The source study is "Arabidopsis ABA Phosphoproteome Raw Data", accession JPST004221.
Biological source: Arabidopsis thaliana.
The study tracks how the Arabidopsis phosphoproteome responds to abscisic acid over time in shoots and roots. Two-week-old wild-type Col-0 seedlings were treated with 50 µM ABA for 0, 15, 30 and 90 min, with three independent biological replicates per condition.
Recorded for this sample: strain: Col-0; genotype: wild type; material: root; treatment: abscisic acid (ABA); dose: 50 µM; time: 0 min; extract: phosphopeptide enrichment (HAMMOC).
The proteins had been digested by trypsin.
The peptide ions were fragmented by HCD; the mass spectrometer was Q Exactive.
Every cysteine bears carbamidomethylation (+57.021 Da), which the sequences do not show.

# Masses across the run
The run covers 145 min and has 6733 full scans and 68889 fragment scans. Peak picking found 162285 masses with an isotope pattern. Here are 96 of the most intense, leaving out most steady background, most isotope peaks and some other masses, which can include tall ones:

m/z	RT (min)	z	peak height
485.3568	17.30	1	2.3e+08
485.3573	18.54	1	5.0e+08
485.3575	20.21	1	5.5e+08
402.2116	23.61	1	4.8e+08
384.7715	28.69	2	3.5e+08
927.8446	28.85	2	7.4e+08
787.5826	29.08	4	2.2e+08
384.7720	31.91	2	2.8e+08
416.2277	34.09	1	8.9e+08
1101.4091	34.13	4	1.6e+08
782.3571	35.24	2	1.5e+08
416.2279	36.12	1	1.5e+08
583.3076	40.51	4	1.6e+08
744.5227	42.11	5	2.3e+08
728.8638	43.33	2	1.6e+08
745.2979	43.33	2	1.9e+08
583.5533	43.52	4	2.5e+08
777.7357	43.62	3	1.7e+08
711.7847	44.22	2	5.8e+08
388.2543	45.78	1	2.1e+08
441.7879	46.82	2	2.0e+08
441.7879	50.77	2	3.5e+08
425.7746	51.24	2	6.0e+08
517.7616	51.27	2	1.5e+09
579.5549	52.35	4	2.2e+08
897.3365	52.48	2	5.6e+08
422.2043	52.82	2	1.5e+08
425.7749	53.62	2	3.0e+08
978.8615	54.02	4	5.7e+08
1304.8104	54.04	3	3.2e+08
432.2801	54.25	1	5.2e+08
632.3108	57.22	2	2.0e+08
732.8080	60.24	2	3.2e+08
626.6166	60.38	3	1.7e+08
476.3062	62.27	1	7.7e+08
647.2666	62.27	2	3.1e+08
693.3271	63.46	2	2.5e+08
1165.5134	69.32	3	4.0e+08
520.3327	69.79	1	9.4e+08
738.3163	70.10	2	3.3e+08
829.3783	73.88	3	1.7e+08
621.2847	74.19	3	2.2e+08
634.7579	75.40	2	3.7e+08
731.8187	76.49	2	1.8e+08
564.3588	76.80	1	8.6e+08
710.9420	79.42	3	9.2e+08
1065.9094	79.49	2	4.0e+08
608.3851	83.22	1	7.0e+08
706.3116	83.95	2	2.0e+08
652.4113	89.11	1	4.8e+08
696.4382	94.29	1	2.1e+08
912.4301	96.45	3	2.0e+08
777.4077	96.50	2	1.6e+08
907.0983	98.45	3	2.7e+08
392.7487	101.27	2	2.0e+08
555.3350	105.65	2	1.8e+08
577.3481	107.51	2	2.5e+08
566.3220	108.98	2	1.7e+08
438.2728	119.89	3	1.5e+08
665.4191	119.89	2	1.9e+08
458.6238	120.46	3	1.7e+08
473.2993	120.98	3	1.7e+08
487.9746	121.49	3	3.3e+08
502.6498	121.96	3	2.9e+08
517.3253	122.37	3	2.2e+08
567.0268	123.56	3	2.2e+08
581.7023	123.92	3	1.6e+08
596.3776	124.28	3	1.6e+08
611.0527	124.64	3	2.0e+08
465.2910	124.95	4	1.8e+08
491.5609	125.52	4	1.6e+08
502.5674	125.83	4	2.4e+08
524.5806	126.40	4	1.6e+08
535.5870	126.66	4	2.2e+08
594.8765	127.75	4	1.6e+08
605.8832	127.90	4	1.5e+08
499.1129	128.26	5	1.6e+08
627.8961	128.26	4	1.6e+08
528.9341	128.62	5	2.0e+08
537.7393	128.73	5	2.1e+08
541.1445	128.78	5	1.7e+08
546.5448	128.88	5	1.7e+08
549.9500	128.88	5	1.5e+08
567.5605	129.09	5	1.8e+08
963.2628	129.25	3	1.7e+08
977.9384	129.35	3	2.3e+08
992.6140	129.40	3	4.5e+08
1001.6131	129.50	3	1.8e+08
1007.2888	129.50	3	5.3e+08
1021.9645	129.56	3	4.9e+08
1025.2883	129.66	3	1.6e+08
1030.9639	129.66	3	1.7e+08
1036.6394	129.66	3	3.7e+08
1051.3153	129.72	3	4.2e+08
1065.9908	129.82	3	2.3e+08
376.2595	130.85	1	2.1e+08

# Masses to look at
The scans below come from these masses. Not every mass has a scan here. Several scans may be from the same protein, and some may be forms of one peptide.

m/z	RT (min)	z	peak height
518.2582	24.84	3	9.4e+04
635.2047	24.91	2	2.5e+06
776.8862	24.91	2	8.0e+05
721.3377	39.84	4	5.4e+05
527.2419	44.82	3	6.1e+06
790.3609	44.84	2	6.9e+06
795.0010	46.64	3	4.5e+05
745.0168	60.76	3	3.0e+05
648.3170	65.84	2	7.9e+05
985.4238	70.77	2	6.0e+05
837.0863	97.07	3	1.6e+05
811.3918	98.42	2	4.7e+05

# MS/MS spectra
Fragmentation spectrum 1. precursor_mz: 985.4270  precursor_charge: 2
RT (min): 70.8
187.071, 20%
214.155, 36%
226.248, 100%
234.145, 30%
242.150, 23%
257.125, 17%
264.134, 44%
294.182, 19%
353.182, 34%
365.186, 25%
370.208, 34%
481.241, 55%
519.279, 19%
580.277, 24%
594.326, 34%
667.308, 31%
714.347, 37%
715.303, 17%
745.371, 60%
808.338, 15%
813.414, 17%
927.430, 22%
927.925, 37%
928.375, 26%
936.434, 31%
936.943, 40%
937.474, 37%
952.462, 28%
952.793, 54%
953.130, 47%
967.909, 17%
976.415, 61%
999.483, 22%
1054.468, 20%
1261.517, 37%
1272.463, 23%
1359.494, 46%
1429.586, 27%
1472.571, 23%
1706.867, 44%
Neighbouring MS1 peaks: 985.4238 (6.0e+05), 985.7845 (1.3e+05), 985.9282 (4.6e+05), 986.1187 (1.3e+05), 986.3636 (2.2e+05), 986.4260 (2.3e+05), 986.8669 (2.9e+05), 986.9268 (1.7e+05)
Candidate peptides:
* QLGAQLSGSM(ox)S(ph)FSSQMSK | 0.65
* QLGAQLSGS(ph)M(ox)SFSSQMSK | 0.30
The fragments leave the site open.
Protein: hypothetical protein (AXX17_At3g09680, A0A384LIF9)
Ions assigned, assuming the first: 214.155 is a2, 234.145 is y2, 242.150 is b2, 257.125 is GAQ internal, 353.182 is b4-NH3, 365.186 is y3, 370.208 is b4, 481.241 is b5-NH3, 580.277 is y5, 594.326 is b6-NH3, 667.308 is y6, 936.434 is parent-H3PO4++, 936.943 is parent-H3PO4++ 13C, 976.415 is parent-H2O++, 1261.517 is y12-H3PO4, 1272.463 is y11, 1359.494 is y12, 1472.571 is y13

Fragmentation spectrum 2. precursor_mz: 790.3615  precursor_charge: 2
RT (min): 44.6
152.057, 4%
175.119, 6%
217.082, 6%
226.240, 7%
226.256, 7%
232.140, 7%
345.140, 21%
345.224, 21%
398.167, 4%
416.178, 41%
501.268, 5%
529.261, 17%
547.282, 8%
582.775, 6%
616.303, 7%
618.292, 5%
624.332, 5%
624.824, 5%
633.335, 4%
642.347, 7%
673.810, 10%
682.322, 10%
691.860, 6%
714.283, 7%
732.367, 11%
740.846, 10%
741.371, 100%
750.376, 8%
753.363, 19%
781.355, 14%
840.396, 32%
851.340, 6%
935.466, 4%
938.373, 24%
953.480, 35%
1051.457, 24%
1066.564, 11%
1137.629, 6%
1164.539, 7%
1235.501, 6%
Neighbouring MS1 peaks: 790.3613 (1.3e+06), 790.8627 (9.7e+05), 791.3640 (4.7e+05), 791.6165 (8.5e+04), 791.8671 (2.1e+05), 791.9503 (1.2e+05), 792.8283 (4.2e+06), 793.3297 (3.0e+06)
Candidate peptides:
* TDQAILSHS(ph)SDLGR | 0.99
Protein: Probable protein phosphatase 2C 10 (At1g34750, Q9S9Z7)
Ions assigned: 175.119 is y1, 217.082 is b2, 232.140 is y2, 345.140 is b3, 345.224 is y3, 398.167 is b4-H2O, 416.178 is b4, 501.268 is a5, 529.261 is b5, 547.282 is y5, 582.775 is y10++, 616.303 is y6-H3PO4, 618.292 is y11++, 624.332 is b6-H2O, 633.335 is y12-H3PO4++, 642.347 is b6, 673.810 is y12-NH3++, 682.322 is y12++, 714.283 is y6, 741.371 is parent-H3PO4++, 753.363 is y7-H3PO4, 781.355 is parent-H2O++, 840.396 is y8-H3PO4, 851.340 is y7, 935.466 is b9-H3PO4, 938.373 is y8, 953.480 is y9-H3PO4, 1051.457 is y9, 1066.564 is y10-H3PO4, 1164.539 is y10, 1235.501 is b11

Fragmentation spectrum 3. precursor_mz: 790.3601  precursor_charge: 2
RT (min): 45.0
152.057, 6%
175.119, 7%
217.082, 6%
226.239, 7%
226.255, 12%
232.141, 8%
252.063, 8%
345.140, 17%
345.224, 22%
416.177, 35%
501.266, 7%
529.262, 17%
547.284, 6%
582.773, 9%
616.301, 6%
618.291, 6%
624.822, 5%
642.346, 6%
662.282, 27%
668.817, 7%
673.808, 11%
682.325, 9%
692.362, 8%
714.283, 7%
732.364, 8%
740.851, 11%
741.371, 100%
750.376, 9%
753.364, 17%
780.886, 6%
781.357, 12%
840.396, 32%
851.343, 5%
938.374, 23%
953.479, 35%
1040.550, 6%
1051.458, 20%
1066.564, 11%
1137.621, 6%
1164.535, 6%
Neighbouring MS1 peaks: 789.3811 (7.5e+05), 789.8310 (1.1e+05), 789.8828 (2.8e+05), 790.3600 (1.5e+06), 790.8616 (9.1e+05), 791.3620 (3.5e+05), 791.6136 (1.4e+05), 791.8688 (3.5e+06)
The same precursor as scan 2 and at about the same time. The peaks in common include that scan's y6, y7, y8, y9, y10, y10++, y11++ and y12++.
Candidate peptides:
* TDQAILSHS(ph)SDLGR | 0.99
Protein: Probable protein phosphatase 2C 10 (At1g34750, Q9S9Z7)
Ions assigned: 175.119 is y1, 217.082 is b2, 232.141 is y2, 345.140 is b3, 345.224 is y3, 416.177 is b4, 501.266 is a5, 529.262 is b5, 547.284 is y5, 582.773 is y10++, 616.301 is y6-H3PO4, 618.291 is y11++, 642.346 is b6, 673.808 is y12-NH3++, 682.325 is y12++, 714.283 is y6, 741.371 is parent-H3PO4++, 753.364 is y7-H3PO4, 781.357 is parent-H2O++, 840.396 is y8-H3PO4, 851.343 is y7, 938.374 is y8, 953.479 is y9-H3PO4, 1051.458 is y9, 1066.564 is y10-H3PO4, 1164.535 is y10

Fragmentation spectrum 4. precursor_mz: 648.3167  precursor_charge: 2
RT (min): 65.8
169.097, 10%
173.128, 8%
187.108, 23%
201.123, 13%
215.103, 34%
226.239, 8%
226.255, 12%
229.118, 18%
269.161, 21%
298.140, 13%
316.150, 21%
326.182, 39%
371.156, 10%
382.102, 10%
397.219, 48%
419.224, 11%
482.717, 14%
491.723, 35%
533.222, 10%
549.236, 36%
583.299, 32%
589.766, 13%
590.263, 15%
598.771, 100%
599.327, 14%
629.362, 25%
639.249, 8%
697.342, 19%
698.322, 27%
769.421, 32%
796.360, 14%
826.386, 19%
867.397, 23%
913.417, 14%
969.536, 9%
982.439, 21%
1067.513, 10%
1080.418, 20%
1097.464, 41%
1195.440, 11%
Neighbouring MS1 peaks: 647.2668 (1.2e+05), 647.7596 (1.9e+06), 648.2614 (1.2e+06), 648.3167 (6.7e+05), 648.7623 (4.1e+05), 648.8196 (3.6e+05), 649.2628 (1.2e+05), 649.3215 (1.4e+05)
Candidate peptides:
* LDSLAS(ph)PLSNAK | 0.99
Protein: WRKY19-like zinc finger domain-containing protein (At1g64140, A0A178W3P6)
Ions assigned: 201.123 is a2, 229.118 is b2, 298.140 is b3-H2O, 316.150 is b3, 419.224 is y4, 599.327 is parent-H3PO4++, 629.362 is y6, 769.421 is y8-H3PO4, 796.360 is y7, 867.397 is y8, 969.536 is y10-H3PO4, 1067.513 is y10

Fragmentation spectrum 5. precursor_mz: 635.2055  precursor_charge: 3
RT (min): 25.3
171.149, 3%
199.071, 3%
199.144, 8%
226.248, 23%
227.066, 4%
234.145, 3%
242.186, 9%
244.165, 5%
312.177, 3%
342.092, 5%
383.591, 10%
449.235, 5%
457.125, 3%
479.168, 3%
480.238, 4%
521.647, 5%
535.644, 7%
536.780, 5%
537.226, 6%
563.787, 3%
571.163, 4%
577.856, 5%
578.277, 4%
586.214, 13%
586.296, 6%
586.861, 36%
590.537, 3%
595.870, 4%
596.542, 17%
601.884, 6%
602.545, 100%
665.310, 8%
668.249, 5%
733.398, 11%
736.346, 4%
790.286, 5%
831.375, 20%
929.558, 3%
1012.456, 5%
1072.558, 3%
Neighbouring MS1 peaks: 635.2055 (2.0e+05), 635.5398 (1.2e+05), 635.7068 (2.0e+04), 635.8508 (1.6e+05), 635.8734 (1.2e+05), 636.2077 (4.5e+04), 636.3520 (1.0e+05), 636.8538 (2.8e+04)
Candidate peptides: no peptide assigned

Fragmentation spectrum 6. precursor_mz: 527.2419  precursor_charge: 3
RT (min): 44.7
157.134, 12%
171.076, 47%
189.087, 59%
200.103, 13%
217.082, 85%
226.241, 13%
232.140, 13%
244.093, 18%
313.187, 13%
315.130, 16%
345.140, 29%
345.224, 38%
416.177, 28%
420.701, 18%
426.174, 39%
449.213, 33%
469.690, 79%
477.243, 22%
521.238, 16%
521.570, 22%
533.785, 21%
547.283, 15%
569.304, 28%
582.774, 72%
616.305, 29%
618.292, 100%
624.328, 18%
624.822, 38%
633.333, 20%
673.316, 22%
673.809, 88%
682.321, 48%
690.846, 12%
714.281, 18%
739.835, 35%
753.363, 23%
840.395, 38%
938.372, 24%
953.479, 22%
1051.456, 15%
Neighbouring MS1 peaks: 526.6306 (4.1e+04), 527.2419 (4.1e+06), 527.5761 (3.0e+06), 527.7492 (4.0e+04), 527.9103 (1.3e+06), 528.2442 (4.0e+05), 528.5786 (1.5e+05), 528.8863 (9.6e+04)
Same neutral mass as scan 3, at another charge and at about the same time. The peaks in common include scan 3's y3, y5, y6, y8, y9, y10++, y11++ and y12++.
Candidate peptides:
* TDQAILSHS(ph)SDLGR | 0.99
Protein: Probable protein phosphatase 2C 10 (At1g34750, Q9S9Z7)
Ions assigned: 189.087 is a2, 200.103 is QA internal, 217.082 is b2, 232.140 is y2, 244.093 is DQ internal, 313.187 is QAI internal, 315.130 is DQA internal, 345.140 is b3, 345.224 is y3, 416.177 is b4, 420.701 is y8-H3PO4++, 426.174 is y7++, 469.690 is y8++, 477.243 is y9-H3PO4++, 521.238 is parent-H2O+++, 521.570 is parent-NH3+++, 533.785 is y10-H3PO4++, 547.283 is y5, 569.304 is y11-H3PO4++, 582.774 is y10++, 616.305 is y6-H3PO4, 618.292 is y11++, 624.328 is b6-H2O, 633.333 is y12-H3PO4++, 673.316 is y12-H2O++, 673.809 is y12-NH3++, 682.321 is y12++, 690.846 is y13-H3PO4++, 714.281 is y6, 739.835 is y13++, 753.363 is y7-H3PO4, 840.395 is y8-H3PO4, 938.372 is y8, 953.479 is y9-H3PO4, 1051.456 is y9

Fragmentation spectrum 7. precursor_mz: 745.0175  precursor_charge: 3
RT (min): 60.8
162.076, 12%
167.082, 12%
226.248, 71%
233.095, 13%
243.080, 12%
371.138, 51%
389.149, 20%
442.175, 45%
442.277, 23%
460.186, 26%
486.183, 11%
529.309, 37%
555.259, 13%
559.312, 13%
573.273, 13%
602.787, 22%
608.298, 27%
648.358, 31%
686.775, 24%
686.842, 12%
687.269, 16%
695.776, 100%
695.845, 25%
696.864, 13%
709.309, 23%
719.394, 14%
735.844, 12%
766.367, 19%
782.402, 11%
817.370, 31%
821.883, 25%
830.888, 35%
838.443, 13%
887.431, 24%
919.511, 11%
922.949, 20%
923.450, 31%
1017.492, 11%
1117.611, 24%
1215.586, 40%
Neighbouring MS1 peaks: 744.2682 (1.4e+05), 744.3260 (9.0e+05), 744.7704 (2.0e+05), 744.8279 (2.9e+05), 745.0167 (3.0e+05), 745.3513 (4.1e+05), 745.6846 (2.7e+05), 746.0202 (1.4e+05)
Candidate peptides:
* EMQAIETSQPTTVAPAVHS(ph)R | 0.90
Protein: hypothetical protein (AXX17_At3g09680, A0A384LIF9)
Ions assigned: 233.095 is a2, 243.080 is b2-H2O, 371.138 is b3-H2O, 389.149 is b3, 442.175 is b4-H2O, 460.186 is b4, 555.259 is b5-H2O, 559.312 is y11-H3PO4++, 573.273 is b5, 608.298 is y11++, 648.358 is y6-H3PO4, 719.394 is y7-H3PO4, 766.367 is y14++, 817.370 is y7, 821.883 is y15-H2O++, 830.888 is y15++, 838.443 is y16-H3PO4++, 887.431 is y16++, 919.511 is y9-H3PO4, 922.949 is y17++, 923.450 is y17++ 13C, 1017.492 is y9, 1117.611 is y11-H3PO4, 1215.586 is y11

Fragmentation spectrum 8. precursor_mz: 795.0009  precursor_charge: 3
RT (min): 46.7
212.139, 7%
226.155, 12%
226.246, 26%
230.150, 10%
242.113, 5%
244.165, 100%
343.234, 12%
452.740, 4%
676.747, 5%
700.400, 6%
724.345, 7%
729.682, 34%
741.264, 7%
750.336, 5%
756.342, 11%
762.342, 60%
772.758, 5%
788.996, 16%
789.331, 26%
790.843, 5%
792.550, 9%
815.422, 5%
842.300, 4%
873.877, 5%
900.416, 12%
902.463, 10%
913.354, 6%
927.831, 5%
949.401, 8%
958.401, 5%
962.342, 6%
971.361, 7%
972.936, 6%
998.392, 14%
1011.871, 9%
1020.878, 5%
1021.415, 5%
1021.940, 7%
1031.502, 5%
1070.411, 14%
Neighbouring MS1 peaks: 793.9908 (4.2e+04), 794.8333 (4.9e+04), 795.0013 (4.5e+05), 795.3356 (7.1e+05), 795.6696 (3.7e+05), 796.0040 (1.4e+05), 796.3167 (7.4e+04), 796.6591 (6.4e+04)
Candidate peptides:
* ASTKPFRDS(ph)S(ph)DESDGNSVVPK | 0.80
Protein: non-specific serine/threonine protein kinase (RAF10, F4K645), if the peptide is right
Ions assigned: 212.139 is TK-H2O internal, 226.155 is y2-H2O, 230.150 is TK internal, 242.113 is b3-H2O, 244.165 is y2, 343.234 is y3, 676.747 is b11++, 700.400 is y7, 741.264 is b12++, 762.342 is parent-H3PO4+++, 788.996 is parent-H2O+++, 789.331 is parent-NH3+++, 815.422 is y8, 842.300 is b14++, 902.463 is y9, 927.831 is b16++, 949.401 is y17-H3PO4++, 962.342 is b17-H2O++, 971.361 is b17++, 998.392 is y17++, 1011.871 is b18-H2O++, 1020.878 is b18++, 1021.415 is b19-H3PO4++, 1031.502 is y10, 1070.411 is b19++

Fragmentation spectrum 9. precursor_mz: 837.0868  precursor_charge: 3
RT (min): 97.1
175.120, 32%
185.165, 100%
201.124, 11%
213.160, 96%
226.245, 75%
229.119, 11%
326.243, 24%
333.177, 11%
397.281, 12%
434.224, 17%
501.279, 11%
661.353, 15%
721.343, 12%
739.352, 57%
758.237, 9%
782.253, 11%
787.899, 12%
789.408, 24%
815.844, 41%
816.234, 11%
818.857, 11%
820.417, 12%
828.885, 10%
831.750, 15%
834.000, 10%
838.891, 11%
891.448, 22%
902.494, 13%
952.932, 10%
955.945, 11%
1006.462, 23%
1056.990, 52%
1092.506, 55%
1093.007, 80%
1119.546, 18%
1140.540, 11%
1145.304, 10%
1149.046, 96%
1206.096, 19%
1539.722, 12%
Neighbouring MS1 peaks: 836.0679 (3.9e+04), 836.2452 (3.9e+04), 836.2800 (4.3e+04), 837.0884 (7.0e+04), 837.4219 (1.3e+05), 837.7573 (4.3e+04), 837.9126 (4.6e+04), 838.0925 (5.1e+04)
Candidate peptides:
* VLLATTSFHASDFGCIQQVTGEK | 0.99
Protein: Uncharacterized protein (C24_LOCUS20580, A0A5S9Y028)
Ions assigned: 185.165 is a2, 201.124 is VT internal, 213.160 is b2, 326.243 is b3, 333.177 is y3, 397.281 is b4, 434.224 is y4, 661.353 is y6, 789.408 is y7, 838.891 is y15++, 902.494 is y8, 955.945 is y17++, 1006.462 is y18++, 1056.990 is y19++, 1092.506 is y20++, 1093.007 is y20++ 13C, 1119.546 is y10, 1140.540 is y21-NH3++, 1149.046 is y21++, 1539.722 is y14

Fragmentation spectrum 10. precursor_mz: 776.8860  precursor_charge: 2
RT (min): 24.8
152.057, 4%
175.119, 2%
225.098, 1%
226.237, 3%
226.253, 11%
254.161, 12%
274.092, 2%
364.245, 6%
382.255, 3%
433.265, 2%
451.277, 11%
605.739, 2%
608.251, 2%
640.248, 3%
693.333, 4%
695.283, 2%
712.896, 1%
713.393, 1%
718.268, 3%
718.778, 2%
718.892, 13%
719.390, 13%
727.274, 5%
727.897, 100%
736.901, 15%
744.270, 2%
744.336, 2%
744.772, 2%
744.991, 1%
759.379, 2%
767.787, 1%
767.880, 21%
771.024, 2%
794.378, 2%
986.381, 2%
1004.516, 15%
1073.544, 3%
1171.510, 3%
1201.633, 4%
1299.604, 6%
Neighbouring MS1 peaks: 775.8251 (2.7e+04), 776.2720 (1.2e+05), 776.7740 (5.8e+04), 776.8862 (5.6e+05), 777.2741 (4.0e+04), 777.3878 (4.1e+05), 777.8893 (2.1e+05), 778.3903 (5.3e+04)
Candidate peptides:
* RPKS(ph)PITPSGYNR | 0.98
Protein: CCHC-type domain-containing protein (AN1_LOCUS14673, A0A654FI58)
Ions assigned: 175.119 is y1, 254.161 is b2, 364.245 is b3-H2O, 382.255 is b3, 451.277 is b4-H3PO4, 693.333 is y6, 727.897 is parent-H3PO4++, 767.880 is parent-H2O++, 794.378 is y7, 1004.516 is y9, 1073.544 is y10-H3PO4, 1171.510 is y10, 1201.633 is y11-H3PO4, 1299.604 is y11

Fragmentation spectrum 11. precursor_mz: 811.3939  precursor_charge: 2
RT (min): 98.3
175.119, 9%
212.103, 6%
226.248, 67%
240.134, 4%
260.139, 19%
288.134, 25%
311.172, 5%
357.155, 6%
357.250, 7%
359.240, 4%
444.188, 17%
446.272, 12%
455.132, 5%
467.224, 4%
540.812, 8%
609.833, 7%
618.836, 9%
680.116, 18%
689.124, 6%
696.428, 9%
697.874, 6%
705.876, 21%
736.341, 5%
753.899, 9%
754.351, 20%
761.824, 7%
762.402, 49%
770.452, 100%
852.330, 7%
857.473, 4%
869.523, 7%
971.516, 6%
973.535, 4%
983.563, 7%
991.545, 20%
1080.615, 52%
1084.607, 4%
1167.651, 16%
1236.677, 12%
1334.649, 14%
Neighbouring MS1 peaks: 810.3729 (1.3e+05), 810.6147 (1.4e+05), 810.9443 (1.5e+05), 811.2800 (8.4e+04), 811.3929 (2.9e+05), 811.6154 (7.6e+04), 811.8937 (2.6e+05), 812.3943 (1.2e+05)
Candidate peptides:
* TWS(ph)SPNVPNISALR | 0.98
Protein: hypothetical protein (AT9943_LOCUS17107, A0A7G2F6V4)
Ions assigned: 175.119 is y1, 212.103 is PN internal, 260.139 is a2, 288.134 is b2, 311.172 is PNV internal, 357.155 is b3-H3PO4, 359.240 is y3, 444.188 is b4-H3PO4, 446.272 is y4, 455.132 is b3, 540.812 is y10++, 618.836 is y12-H3PO4++, 754.351 is b7-H3PO4, 762.402 is parent-H3PO4++, 770.452 is y7, 852.330 is b7, 869.523 is y8, 983.563 is y9, 1080.615 is y10, 1167.651 is y11, 1236.677 is y12-H3PO4, 1334.649 is y12

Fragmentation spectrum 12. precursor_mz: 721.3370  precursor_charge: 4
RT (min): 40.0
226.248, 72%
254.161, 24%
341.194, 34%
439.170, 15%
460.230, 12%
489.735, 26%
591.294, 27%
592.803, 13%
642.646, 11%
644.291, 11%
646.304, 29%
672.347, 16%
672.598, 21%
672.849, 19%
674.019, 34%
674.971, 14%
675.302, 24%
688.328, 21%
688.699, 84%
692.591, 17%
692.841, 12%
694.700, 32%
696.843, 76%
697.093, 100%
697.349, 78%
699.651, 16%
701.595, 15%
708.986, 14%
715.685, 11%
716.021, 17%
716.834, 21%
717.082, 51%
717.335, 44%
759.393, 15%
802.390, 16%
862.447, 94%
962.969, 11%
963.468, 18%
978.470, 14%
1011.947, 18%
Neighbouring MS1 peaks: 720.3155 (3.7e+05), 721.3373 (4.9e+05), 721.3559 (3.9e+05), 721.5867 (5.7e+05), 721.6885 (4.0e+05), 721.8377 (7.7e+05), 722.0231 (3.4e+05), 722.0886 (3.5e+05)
Candidate peptides:
* RPKS(ph)PITPSGYNRS(ph)PSTHIGHNYR | 0.50
* RPKSPIT(ph)PSGYNRS(ph)PSTHIGHNYR | 0.15
* RPKS(ph)PITPS(ph)GYNRSPSTHIGHNYR | 0.10
* RPKS(ph)PIT(ph)PSGYNRSPSTHIGHNYR | 0.05
The fragments leave the site open.
Protein: CCHC-type domain-containing protein (AN1_LOCUS14673, A0A654FI58), if the peptide is right
Ions assigned, assuming the first: 254.161 is b2, 591.294 is y10++, 646.304 is b5, 674.971 is y17+++, 675.302 is y17+++ 13C, 696.843 is parent-H3PO4++++, 697.093 is parent-H3PO4++++ 13C, 697.349 is parent-H3PO4++++ 13C2, 716.834 is parent-H2O++++, 717.082 is parent-NH3++++, 717.335 is parent-NH3++++ 13C, 759.393 is b6, 802.390 is b14-H3PO4++, 962.969 is y17-H3PO4++, 963.468 is y17-H3PO4++ 13C, 1011.947 is y17++

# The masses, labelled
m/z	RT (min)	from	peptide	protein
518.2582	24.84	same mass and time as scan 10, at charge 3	RPKS(ph)PITPSGYNR	CCHC-type domain-containing protein (A0A654FI58)
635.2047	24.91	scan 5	not assigned	-
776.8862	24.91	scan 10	RPKS(ph)PITPSGYNR	CCHC-type domain-containing protein (A0A654FI58)
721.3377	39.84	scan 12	RPKS(ph)PITPSGYNRS(ph)PSTHIGHNYR (only a guess)	CCHC-type domain-containing protein (A0A654FI58), if the peptide is right
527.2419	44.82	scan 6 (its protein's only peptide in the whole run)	TDQAILSHS(ph)SDLGR	At1g34750 (rests on one peptide)
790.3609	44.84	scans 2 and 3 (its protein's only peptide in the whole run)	TDQAILSHS(ph)SDLGR	At1g34750 (rests on one peptide)
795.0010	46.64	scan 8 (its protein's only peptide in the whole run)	ASTKPFRDS(ph)S(ph)DESDGNSVVPK (uncertain)	RAF10, if the peptide is right (rests on one peptide)
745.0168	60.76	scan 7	EMQAIETSQPTTVAPAVHS(ph)R	hypothetical protein (A0A384LIF9)
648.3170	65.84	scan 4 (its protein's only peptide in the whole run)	LDSLAS(ph)PLSNAK	WRKY19-like zinc finger domain-containing protein (A0A178W3P6) (rests on one peptide)
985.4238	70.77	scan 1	QLGAQLSGSM(ox)S(ph)FSSQMSK (site uncertain)	hypothetical protein (A0A384LIF9)
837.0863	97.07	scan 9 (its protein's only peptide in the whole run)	VLLATTSFHASDFGCIQQVTGEK	Uncharacterized protein (A0A5S9Y028) (rests on one peptide)
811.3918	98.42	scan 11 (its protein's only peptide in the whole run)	TWS(ph)SPNVPNISALR	hypothetical protein (A0A7G2F6V4) (rests on one peptide)

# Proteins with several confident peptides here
- Scans 1 and 7: 2 peptides of hypothetical protein (AXX17_At3g09680, A0A384LIF9). These scans cover residues 3-40 of its 178 residues.